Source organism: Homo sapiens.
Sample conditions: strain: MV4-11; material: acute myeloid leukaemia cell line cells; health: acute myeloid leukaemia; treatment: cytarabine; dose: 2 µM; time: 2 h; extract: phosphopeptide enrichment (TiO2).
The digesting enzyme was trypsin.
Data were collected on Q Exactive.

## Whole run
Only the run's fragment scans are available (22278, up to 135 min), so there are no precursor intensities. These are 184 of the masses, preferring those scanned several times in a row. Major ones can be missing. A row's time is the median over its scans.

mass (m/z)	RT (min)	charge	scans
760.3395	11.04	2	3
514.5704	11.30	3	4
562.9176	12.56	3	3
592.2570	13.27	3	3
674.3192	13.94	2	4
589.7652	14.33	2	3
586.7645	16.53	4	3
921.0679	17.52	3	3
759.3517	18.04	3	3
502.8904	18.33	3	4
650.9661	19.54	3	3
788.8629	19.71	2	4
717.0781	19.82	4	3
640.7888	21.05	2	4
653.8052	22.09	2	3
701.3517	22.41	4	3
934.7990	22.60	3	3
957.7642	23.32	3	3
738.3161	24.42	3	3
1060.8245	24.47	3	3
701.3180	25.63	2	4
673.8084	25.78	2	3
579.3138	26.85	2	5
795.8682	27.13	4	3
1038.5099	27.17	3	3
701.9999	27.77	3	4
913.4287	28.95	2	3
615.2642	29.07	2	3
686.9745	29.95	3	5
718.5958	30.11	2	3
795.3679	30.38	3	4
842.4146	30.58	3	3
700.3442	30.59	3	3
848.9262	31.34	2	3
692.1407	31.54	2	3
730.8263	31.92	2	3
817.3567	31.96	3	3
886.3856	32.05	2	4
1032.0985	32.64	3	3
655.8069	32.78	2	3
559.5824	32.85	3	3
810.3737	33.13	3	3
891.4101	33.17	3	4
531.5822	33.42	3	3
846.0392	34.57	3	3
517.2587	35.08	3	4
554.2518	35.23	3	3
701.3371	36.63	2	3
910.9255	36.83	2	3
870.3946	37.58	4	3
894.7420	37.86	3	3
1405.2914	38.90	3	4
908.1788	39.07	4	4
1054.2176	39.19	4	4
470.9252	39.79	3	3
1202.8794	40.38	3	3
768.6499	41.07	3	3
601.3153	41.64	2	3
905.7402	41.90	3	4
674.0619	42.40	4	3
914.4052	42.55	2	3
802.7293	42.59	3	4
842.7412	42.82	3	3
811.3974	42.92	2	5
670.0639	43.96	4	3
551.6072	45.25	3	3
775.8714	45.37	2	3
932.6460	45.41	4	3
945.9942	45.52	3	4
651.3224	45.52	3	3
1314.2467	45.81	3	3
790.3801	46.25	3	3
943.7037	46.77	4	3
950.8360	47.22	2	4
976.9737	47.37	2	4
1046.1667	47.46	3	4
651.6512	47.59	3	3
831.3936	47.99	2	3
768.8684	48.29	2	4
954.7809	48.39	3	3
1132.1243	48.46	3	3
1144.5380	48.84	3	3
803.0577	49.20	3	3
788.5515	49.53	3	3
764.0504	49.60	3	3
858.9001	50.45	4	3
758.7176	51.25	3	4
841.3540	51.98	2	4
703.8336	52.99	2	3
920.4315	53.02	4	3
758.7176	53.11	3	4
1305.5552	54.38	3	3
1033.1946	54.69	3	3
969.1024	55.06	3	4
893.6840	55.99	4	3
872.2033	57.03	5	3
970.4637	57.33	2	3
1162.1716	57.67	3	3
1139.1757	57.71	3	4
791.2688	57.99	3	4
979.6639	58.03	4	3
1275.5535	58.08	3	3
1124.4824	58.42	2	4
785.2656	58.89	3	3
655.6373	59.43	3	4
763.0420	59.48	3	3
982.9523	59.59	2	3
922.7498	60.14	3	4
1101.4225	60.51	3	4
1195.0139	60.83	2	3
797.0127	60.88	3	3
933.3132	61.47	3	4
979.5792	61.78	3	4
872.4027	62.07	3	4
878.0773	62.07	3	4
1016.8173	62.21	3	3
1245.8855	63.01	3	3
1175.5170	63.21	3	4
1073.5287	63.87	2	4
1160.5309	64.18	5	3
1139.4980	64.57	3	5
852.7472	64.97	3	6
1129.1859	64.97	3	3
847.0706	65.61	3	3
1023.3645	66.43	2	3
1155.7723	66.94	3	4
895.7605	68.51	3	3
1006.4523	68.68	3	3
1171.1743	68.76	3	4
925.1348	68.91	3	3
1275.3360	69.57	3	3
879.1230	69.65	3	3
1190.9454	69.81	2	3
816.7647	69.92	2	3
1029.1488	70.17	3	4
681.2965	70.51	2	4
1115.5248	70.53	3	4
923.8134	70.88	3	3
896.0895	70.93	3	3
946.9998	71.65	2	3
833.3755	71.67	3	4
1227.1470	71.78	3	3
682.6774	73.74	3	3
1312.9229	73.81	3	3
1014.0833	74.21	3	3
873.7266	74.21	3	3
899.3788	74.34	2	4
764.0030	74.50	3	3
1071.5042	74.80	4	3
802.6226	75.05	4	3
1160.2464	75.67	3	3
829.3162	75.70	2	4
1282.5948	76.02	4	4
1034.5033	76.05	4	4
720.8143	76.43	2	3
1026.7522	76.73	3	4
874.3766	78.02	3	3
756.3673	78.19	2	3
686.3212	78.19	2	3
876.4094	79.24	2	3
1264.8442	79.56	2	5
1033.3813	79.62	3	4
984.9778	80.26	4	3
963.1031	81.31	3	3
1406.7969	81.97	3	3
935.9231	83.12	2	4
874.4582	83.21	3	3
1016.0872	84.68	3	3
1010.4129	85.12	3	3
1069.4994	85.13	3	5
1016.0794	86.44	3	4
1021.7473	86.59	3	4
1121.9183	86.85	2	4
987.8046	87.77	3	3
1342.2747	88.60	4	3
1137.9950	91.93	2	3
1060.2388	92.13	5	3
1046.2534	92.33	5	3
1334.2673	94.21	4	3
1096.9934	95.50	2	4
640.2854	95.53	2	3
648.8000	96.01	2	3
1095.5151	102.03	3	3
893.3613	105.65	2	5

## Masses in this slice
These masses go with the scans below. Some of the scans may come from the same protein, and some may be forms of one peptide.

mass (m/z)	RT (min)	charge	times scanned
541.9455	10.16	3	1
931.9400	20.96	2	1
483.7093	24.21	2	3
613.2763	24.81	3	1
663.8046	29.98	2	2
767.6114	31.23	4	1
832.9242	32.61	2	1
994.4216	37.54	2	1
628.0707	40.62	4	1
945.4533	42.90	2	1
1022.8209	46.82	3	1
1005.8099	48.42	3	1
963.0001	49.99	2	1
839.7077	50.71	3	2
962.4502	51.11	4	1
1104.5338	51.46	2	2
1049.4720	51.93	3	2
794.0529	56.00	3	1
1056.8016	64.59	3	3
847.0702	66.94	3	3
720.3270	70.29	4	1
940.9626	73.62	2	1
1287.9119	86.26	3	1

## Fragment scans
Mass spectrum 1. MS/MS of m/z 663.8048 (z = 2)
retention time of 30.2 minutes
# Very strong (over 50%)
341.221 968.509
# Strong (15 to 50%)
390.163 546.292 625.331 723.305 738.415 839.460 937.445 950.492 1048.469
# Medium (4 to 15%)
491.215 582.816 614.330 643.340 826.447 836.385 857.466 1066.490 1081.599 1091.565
Leading candidate: M[Oxidation]LETLSQS[Phospho]PPK
Assignment confidence: moderate, 80%
Could also be: M[Oxidation]LETLS[Phospho]QSPPK [very weak, 20%]
Peak identities (top candidate): [(341.221, "y3"), (390.163, "b3"), (491.215, "b4"), (625.331, "y6-H3PO4"), (723.305, "y6"), (738.415, "y7-H3PO4"), (836.385, "y7"), (839.460, "y8-H3PO4"), (937.445, "y8"), (968.509, "y9-H3PO4"), (1048.469, "y9-H2O"), (1066.490, "y9"), (1081.599, "y10-H3PO4")]

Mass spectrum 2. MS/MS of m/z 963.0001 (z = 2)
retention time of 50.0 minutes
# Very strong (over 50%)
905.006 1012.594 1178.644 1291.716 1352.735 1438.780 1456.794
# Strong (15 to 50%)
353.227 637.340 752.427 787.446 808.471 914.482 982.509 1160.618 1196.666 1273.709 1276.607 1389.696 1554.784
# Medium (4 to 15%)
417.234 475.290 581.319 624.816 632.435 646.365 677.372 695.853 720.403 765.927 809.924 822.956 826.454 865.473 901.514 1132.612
Leading candidate: GVTIPYRPKPSSS[Phospho]PVIF
Assignment confidence: moderate, 70%
Could also be: GVTIPYRPKPSS[Phospho]SPVIF [very weak, 10%]; GVTIPYRPKPS[Phospho]SSPVIF [very weak, 10%]
Peak identities (top candidate): [(475.290, "y4"), (787.446, "b7"), (1012.594, "b9"), (1196.666, "b11"), (1352.735, "b13-H3PO4"), (1456.794, "y13-H3PO4"), (1554.784, "y13")]

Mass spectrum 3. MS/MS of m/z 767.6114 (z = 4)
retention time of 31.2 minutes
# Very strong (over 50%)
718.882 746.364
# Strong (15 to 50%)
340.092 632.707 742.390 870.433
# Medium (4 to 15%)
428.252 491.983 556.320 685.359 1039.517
Leading candidate: RPQYSNPPVQGEVMEGADNQGAGEQGRPV
Assignment confidence: weak, 60%
Could also be: none of these [weak, 40%]
Peak identities: [(556.320, "y5"), (685.359, "y6"), (742.390, "y7"), (746.364, "b6"), (870.433, "y9"), (1039.517, "b9")]

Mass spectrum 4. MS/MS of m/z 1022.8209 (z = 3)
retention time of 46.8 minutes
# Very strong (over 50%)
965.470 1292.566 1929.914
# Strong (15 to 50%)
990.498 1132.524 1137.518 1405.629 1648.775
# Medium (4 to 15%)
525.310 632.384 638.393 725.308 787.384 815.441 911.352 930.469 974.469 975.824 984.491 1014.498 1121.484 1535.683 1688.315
Leading candidate: KTS[Phospho]EDQAAILPGKLELC[Carbamidomethyl]SDDQGSLSPAR
Assignment confidence: weak, 55%
Could also be: KT[Phospho]SEDQAAILPGKLELC[Carbamidomethyl]SDDQGSLSPAR [very weak, 35%]
Peak identities (top candidate): [(525.310, "y5-H2O"), (815.441, "y8"), (911.352, "b8"), (930.469, "y9"), (965.470, "y18++"), (1132.524, "y11"), (1137.518, "b10"), (1292.566, "y12"), (1405.629, "y13"), (1929.914, "y18")]

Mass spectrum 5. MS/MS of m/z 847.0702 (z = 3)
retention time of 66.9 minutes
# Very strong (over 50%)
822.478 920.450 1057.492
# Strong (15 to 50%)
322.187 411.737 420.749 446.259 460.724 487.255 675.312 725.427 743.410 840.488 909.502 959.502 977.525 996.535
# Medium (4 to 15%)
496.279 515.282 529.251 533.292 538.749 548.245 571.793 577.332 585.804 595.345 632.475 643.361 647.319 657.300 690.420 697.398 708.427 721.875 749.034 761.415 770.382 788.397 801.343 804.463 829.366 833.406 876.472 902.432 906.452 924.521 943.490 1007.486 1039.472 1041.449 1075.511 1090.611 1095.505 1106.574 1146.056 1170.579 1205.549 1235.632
Leading candidate: T[Phospho]PSPLVLEGTIEQSSPPLS[Phospho]PTTK
Assignment confidence: moderate, 65%
Could also be: TPS[Phospho]PLVLEGTIEQSSPPLS[Phospho]PTTK [very weak, 30%]
Peak identities (top candidate): [(411.737, "y8-H3PO4++"), (446.259, "y4"), (460.724, "y8++"), (515.282, "y5-H3PO4"), (538.749, "y10-H2O++"), (577.332, "b6-H3PO4"), (647.319, "a6"), (657.300, "b6-H2O"), (675.312, "b6"), (690.420, "b7-H3PO4"), (725.427, "y7-H3PO4"), (770.382, "b7-H2O"), (788.397, "b7"), (822.478, "y8-H3PO4"), (876.472, "b9-H3PO4"), (902.432, "y8-H2O"), (909.502, "y9-H3PO4"), (920.450, "y8"), (977.525, "b10-H3PO4"), (996.535, "y10-H3PO4"), (1007.486, "y9"), (1057.492, "b10-H2O"), (1075.511, "b10"), (1090.611, "b11-H3PO4"), (1170.579, "b11-H2O"), (1205.549, "y11-NH3")]

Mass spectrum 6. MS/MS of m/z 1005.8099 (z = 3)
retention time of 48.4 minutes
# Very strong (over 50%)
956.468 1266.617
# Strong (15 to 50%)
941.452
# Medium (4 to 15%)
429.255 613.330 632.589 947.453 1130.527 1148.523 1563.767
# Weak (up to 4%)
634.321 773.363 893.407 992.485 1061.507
Leading candidate: LRLS[Phospho]VDEVSSPSTPEAPDIPAC[Carbamidomethyl]PSPGQK selected as M+1
Assignment confidence: strong, 85%
Could also be: none of these [very weak, 15%]
Peak identities: [(613.330, "y6"), (773.363, "y7"), (893.407, "b7"), (941.452, "y9"), (992.485, "b8"), (1061.507, "y21++"), (1148.523, "b10-H2O"), (1266.617, "y12"), (1563.767, "y15")]

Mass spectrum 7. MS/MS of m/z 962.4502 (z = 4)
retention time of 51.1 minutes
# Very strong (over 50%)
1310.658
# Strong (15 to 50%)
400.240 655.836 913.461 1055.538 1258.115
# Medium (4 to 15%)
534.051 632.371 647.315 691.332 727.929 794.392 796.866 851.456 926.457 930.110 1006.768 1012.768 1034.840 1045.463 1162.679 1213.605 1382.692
Leading candidate: AAFGTQAPDPGSTES[Phospho]LQEKPMEIAPSAGFGGSLHPGAR
Assignment confidence: very weak, 25%
Could also be: AAFGTQAPDPGS[Phospho]TESLQEKPMEIAPSAGFGGSLHPGAR [very weak, 20%]; AAFGTQAPDPGST[Phospho]ESLQEKPMEIAPSAGFGGSLHPGAR [very weak, 15%]; none of these [weak, 40%]
Peak identities (top candidate): [(647.315, "b7"), (655.836, "y14++"), (851.456, "y9"), (926.457, "y19++"), (1055.538, "y11"), (1213.605, "y13"), (1310.658, "y14")]

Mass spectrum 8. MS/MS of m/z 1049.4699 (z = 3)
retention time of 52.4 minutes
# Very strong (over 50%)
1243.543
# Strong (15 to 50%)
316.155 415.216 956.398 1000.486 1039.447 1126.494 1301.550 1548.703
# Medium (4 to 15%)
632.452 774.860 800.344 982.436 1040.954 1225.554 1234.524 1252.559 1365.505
Leading candidate: DSLVLPLTQSSSDSS[Phospho]PPEVSGPSSSQMSMK selected as M+1
Assignment confidence: very weak, 35%
Could also be: DSLVLPLTQS[Phospho]SSDSSPPEVSGPSSSQMSMK selected as M+1 [very weak, 15%]; DSLVLPLTQSS[Phospho]SDSSPPEVSGPSSSQMSMK selected as M+1 [very weak, 15%]; DSLVLPLTQSSS[Phospho]DSSPPEVSGPSSSQMSMK selected as M+1 [very weak, 10%]; none of these [very weak, 25%]
Peak identities (top candidate): [(316.155, "b3"), (415.216, "b4"), (774.860, "y15++"), (982.436, "y9"), (1039.447, "y10"), (1040.954, "y21-H3PO4++"), (1126.494, "y11"), (1225.554, "y12"), (1548.703, "y15")]

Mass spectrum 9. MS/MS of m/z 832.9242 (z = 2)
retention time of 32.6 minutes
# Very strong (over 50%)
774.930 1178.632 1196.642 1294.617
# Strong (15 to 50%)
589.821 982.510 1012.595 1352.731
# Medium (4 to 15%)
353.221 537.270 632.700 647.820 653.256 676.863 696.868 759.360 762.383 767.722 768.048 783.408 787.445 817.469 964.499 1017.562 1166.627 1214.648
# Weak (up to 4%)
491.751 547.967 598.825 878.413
Leading candidate: GVTIPYRPKPSSS[Phospho]PV
Assignment confidence: moderate, 65%
Could also be: GVTIPYRPKPSS[Phospho]SPV [very weak, 15%]; GVTIPYRPKPS[Phospho]SSPV [very weak, 10%]; none of these [very weak, 10%]
Peak identities (top candidate): [(353.221, "b4-H2O"), (598.825, "y11-H3PO4++"), (647.820, "y11++"), (653.256, "y6"), (676.863, "b13-H3PO4++"), (787.445, "b7"), (878.413, "y8"), (1012.595, "b9"), (1196.642, "y11-H3PO4"), (1294.617, "y11"), (1352.731, "b13-H3PO4")]

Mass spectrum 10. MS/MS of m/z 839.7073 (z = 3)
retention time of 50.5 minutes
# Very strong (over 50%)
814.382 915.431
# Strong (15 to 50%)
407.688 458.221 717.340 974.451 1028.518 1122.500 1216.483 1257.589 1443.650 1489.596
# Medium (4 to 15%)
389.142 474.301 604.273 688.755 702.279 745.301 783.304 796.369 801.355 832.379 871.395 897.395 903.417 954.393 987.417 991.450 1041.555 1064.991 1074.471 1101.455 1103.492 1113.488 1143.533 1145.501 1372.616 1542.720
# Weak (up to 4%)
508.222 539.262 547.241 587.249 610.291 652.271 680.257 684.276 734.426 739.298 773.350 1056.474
Leading candidate: LC[Carbamidomethyl]DFGSASHVADNDITPY[Phospho]LVSR
Assignment confidence: very strong, 99%
Peak identities: [(389.142, "b3"), (407.688, "y6++"), (458.221, "y7++"), (474.301, "y4"), (717.340, "y5"), (745.301, "b14++"), (796.369, "y6-H2O"), (814.382, "y6"), (915.431, "y7"), (991.450, "y18++"), (1028.518, "y8"), (1064.991, "y19++"), (1074.471, "b10"), (1113.488, "y20-H2O++"), (1122.500, "y20++"), (1143.533, "y9"), (1145.501, "b11"), (1257.589, "y10"), (1372.616, "y11"), (1443.650, "y12"), (1489.596, "b14"), (1542.720, "y13")]

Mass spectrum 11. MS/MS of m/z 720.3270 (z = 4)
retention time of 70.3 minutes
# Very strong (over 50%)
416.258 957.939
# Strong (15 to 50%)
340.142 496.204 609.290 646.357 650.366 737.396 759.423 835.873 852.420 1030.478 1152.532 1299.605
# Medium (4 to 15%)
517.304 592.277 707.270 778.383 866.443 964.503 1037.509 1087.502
Leading candidate: S[Phospho]QSNPILGSPFFSHFDGQDSYAAAVR
Assignment confidence: weak, 50%
Could also be: SQS[Phospho]NPILGSPFFSHFDGQDSYAAAVR [very weak, 30%]; SQSNPILGS[Phospho]PFFSHFDGQDSYAAAVR [very weak, 10%]
Peak identities (top candidate): [(416.258, "y4"), (609.290, "b6-H3PO4"), (650.366, "y6"), (707.270, "b6"), (737.396, "y7"), (835.873, "y15++"), (852.420, "y8"), (866.443, "b9-H3PO4"), (957.939, "y17++"), (1037.509, "y10"), (1152.532, "y11"), (1299.605, "y12")]

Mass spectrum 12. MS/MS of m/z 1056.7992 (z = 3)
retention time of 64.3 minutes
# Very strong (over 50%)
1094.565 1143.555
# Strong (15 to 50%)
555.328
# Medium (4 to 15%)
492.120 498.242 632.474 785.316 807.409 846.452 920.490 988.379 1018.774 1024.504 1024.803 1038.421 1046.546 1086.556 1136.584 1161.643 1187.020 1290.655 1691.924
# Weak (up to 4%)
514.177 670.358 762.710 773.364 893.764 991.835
Leading candidate: S[Phospho]C[Carbamidomethyl]DEPLTPPPHS[Phospho]PTSMLQLIHDPVSPR
Assignment confidence: very weak, 25%
Could also be: SC[Carbamidomethyl]DEPLT[Phospho]PPPHS[Phospho]PTSMLQLIHDPVSPR [very weak, 15%]; S[Phospho]C[Carbamidomethyl]DEPLTPPPHSPTS[Phospho]MLQLIHDPVSPR [very weak, 10%]; none of these [weak, 50%]
Peak identities (top candidate): [(555.328, "y5"), (670.358, "y6"), (785.316, "b7-H3PO4"), (807.409, "y7"), (920.490, "y8"), (1094.565, "y20-H3PO4++"), (1143.555, "y20++"), (1161.643, "y10"), (1290.655, "y23-NH3++")]

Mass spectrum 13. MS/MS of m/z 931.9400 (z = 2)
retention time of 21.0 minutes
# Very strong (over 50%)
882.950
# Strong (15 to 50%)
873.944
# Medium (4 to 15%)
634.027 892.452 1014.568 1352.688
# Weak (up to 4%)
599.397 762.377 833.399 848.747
Leading candidate: KNS[Phospho]TGSGHSAQELPTIR
Assignment confidence: very weak, 30%
Could also be: KNST[Phospho]GSGHSAQELPTIR [very weak, 20%]; none of these [weak, 50%]
Peak identities (top candidate): [(599.397, "y5"), (882.950, "parent-H3PO4++"), (1014.568, "y9"), (1352.688, "y13")]

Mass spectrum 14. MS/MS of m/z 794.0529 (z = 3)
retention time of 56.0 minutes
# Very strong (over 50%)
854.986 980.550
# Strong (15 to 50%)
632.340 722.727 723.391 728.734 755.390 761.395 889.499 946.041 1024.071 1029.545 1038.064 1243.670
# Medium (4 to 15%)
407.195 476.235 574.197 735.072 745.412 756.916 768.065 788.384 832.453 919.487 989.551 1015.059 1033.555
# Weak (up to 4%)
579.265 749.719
Leading candidate: HSS[Phospho]IS[Phospho]PVRLPLNSSLGAELSR
Assignment confidence: moderate, 80%
Could also be: HS[Phospho]SIS[Phospho]PVRLPLNSSLGAELSR [very weak, 15%]
Peak identities (top candidate): [(574.197, "b5-H3PO4"), (632.340, "y6"), (745.412, "y7"), (756.916, "y14++"), (761.395, "parent-H3PO4+++"), (788.384, "parent-NH3+++"), (832.453, "y8"), (854.986, "y16++"), (889.499, "y17-H3PO4++"), (919.487, "y9"), (946.041, "y18-H3PO4++"), (1029.545, "y19-H3PO4++"), (1243.670, "y12")]

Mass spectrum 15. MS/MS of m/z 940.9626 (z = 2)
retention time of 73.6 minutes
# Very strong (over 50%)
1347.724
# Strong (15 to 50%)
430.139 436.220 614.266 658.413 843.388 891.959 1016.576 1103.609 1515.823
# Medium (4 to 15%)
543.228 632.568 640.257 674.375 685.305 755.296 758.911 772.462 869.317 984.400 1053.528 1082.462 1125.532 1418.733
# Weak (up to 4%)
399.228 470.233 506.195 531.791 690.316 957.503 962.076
Leading candidate: S[Phospho]PTPAPFSPFNPTSLIK
Assignment confidence: moderate, 80%
Could also be: SPT[Phospho]PAPFSPFNPTSLIK [very weak, 10%]
Peak identities (top candidate): [(436.220, "b5-H3PO4"), (658.413, "y6"), (674.375, "y12++"), (772.462, "y7"), (1016.576, "y9"), (1103.609, "y10"), (1125.532, "b11-H3PO4"), (1347.724, "y12"), (1515.823, "y14")]

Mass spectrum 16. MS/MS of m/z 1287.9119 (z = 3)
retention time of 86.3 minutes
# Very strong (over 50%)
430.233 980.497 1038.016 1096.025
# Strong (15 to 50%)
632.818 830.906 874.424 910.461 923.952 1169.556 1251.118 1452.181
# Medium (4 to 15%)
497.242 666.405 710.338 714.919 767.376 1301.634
Leading candidate: NRPEERPTFEYIQSVLDDFY[Phospho]TATESQYQQQP selected as M+2
Assignment confidence: very weak, 20%
Could also be: NRPEERPTFEYIQSVLDDFYTATESQY[Phospho]QQQP selected as M+2 [very weak, 20%]; NRPEERPTFEYIQSVLDDFYTATES[Phospho]QYQQQP selected as M+2 [very weak, 5%]; none of these [weak, 55%]
Peak identities (top candidate): [(497.242, "b4"), (710.338, "b11++"), (830.906, "b13++"), (874.424, "b14++"), (923.952, "b15++"), (980.497, "b8"), (1038.016, "b17++")]

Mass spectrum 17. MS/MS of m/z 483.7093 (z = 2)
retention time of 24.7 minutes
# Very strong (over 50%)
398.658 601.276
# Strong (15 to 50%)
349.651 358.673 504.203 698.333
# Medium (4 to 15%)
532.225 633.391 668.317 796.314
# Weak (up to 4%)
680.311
Leading candidate: GLPPS[Phospho]MER
Assignment confidence: moderate, 80%
Could also be: none of these [very weak, 20%]
Peak identities: [(398.658, "y6++"), (532.225, "b5"), (601.276, "y5-H3PO4"), (698.333, "y6-H3PO4"), (796.314, "y6")]

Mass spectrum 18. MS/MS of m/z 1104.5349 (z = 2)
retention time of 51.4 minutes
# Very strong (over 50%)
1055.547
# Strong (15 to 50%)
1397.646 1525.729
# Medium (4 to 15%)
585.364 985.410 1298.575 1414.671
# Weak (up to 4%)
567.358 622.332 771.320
Leading candidate: LTRS[Phospho]LPC[Carbamidomethyl]QVYVNHGENLK
Assignment confidence: very weak, 30%
Could also be: LT[Phospho]RSLPC[Carbamidomethyl]QVYVNHGENLK [very weak, 15%]; LTRSLPC[Carbamidomethyl]QVY[Phospho]VNHGENLK [very weak, 15%]; none of these [weak, 40%]
Peak identities (top candidate): [(1055.547, "parent-H3PO4++"), (1298.575, "b10"), (1397.646, "b11")]

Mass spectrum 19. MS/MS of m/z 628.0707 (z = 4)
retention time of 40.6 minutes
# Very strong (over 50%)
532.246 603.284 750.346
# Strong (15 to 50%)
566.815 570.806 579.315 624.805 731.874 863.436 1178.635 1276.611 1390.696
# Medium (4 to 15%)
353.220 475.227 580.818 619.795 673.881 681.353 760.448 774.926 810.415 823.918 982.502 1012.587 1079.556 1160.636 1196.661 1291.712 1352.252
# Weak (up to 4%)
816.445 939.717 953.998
Leading candidate: GVTIPYRPKPSSS[Phospho]PVIFAGGQDR
Assignment confidence: moderate, 65%
Could also be: GVTIPYRPKPSS[Phospho]SPVIFAGGQDR [very weak, 15%]; GVTIPYRPKPS[Phospho]SSPVIFAGGQDR [very weak, 10%]
Peak identities (top candidate): [(353.220, "b4-H2O"), (475.227, "y4"), (532.246, "y5"), (603.284, "y6"), (750.346, "y7"), (774.926, "b15-H3PO4++"), (823.918, "b15++"), (863.436, "y8"), (953.998, "b17++"), (1012.587, "b9"), (1196.661, "b11")]

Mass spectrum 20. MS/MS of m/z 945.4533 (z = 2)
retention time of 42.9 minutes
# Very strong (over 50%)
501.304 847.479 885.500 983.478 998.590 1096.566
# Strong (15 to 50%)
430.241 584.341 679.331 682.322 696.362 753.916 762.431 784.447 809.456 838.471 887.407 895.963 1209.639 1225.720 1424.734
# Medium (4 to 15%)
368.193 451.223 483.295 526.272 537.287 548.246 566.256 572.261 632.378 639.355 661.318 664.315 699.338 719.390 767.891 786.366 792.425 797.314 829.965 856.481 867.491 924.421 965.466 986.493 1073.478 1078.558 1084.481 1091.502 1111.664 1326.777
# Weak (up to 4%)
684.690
Leading candidate: GIS[Phospho]QTNLITTVT[Phospho]PEKK
Assignment confidence: very strong, 98%
Peak identities: [(368.193, "b4-H3PO4"), (483.295, "y4-H2O"), (501.304, "y4"), (584.341, "y5-H3PO4"), (664.315, "y5-H2O"), (682.322, "y5"), (696.362, "b7-H3PO4"), (767.891, "y13-H2O++"), (784.447, "y7-H3PO4"), (809.456, "b8-H3PO4"), (885.500, "y8-H3PO4"), (965.466, "y8-H2O"), (983.478, "y8"), (998.590, "y9-H3PO4"), (1078.558, "y9-H2O"), (1091.502, "b10-H2O"), (1096.566, "y9"), (1111.664, "y10-H3PO4"), (1209.639, "y10"), (1225.720, "y11-H3PO4"), (1326.777, "y12-H3PO4"), (1424.734, "y12")]

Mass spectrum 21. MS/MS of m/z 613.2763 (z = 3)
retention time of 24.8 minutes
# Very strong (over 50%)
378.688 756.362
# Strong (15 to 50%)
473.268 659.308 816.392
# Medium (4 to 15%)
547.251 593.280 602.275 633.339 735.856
Leading candidate: TPAPPEPGS[Phospho]PAPGEGPSGR
Assignment confidence: very weak, 30%
Could also be: T[Phospho]PAPPEPGSPAPGEGPSGR [very weak, 30%]; none of these [weak, 40%]
Peak identities (top candidate): [(378.688, "y8++"), (659.308, "y7"), (735.856, "y16-H3PO4++"), (756.362, "y8"), (816.392, "b9-H3PO4")]

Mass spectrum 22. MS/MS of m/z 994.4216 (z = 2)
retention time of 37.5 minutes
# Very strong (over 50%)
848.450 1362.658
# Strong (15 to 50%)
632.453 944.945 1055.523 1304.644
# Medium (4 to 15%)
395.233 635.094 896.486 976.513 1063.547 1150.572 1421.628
Leading candidate: SQDADS[Phospho]PGSSGAPENLTFK
Assignment confidence: moderate, 75%
Could also be: S[Phospho]QDADSPGSSGAPENLTFK [very weak, 15%]
Peak identities (top candidate): [(395.233, "y3"), (848.450, "y7"), (976.513, "y9"), (1063.547, "y10"), (1150.572, "y11"), (1304.644, "y13")]

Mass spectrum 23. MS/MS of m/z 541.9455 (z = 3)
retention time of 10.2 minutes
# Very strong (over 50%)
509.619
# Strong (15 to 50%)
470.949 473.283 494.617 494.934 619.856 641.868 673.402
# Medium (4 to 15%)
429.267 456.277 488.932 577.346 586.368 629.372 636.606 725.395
Leading candidate: GRIEAVAS[Phospho]SSLQGLR
Assignment confidence: very weak, 35%
Could also be: GRIEAVASS[Phospho]SLQGLR [very weak, 20%]; none of these [weak, 45%]
Peak identities (top candidate): [(473.283, "y4"), (586.368, "y5"), (673.402, "y6")]

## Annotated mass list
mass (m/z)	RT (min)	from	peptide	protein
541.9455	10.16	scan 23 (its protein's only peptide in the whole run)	GRIEAVAS[Phospho]SSLQGLR (only a guess)	NYX, if the peptide is right (rests on one peptide)
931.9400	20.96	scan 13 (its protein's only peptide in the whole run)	KNS[Phospho]TGSGHSAQELPTIR (only a guess)	URI1, if the peptide is right (rests on one peptide)
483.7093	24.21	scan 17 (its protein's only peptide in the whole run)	GLPPS[Phospho]MER (uncertain)	RBMX, if the peptide is right (rests on one peptide)
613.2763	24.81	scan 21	TPAPPEPGS[Phospho]PAPGEGPSGR (only a guess)	TFPT, if the peptide is right
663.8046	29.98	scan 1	M[Oxidation]LETLSQS[Phospho]PPK (site uncertain)	PCBP2
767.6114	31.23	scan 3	RPQYSNPPVQGEVMEGADNQGAGEQGRPV (uncertain)	YBX1, if the peptide is right
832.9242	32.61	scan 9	GVTIPYRPKPSSS[Phospho]PV (site uncertain)	PCBP2
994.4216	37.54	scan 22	SQDADS[Phospho]PGSSGAPENLTFK (site uncertain)	AFDN
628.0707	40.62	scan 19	GVTIPYRPKPSSS[Phospho]PVIFAGGQDR (site uncertain)	PCBP2
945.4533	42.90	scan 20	GIS[Phospho]QTNLITTVT[Phospho]PEKK	EPB41L3
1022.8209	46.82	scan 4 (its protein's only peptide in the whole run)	KTS[Phospho]EDQAAILPGKLELC[Carbamidomethyl]SDDQGSLSPAR (site uncertain)	NFATC3 (rests on one peptide)
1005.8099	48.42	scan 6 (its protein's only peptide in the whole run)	LRLS[Phospho]VDEVSSPSTPEAPDIPAC[Carbamidomethyl]PSPGQK selected as M+1	CDT1 (rests on one peptide)
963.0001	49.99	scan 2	GVTIPYRPKPSSS[Phospho]PVIF (site uncertain)	PCBP2
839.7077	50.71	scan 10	LC[Carbamidomethyl]DFGSASHVADNDITPY[Phospho]LVSR	PRP4K
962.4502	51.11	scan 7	AAFGTQAPDPGSTES[Phospho]LQEKPMEIAPSAGFGGSLHPGAR (only a guess)	ULK1, if the peptide is right
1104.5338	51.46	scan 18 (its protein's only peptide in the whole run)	LTRS[Phospho]LPC[Carbamidomethyl]QVYVNHGENLK (only a guess)	MED25, if the peptide is right (rests on one peptide)
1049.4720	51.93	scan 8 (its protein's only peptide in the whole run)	DSLVLPLTQSSSDSS[Phospho]PPEVSGPSSSQMSMK selected as M+1 (only a guess)	ZC3H11C, if the peptide is right (rests on one peptide)
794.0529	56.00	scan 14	HSS[Phospho]IS[Phospho]PVRLPLNSSLGAELSR (site uncertain)	CDK12
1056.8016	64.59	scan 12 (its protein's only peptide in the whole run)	S[Phospho]C[Carbamidomethyl]DEPLTPPPHS[Phospho]PTSMLQLIHDPVSPR (only a guess)	KDM2A, if the peptide is right (rests on one peptide)
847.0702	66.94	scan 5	T[Phospho]PSPLVLEGTIEQSSPPLS[Phospho]PTTK (site uncertain)	LSP1
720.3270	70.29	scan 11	S[Phospho]QSNPILGSPFFSHFDGQDSYAAAVR (site uncertain)	MAP3K20
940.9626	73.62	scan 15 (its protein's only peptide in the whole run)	S[Phospho]PTPAPFSPFNPTSLIK (site uncertain)	ELF4 (rests on one peptide)
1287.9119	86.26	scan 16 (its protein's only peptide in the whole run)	NRPEERPTFEYIQSVLDDFY[Phospho]TATESQYQQQP selected as M+2 (only a guess)	HCK, if the peptide is right (rests on one peptide)

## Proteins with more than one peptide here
- Scans 1, 2, 9 and 19: 4 peptides of Poly(rC)-binding protein 2 (PCBP2, Q15366). These scans cover residues 166-199 of its 365 residues.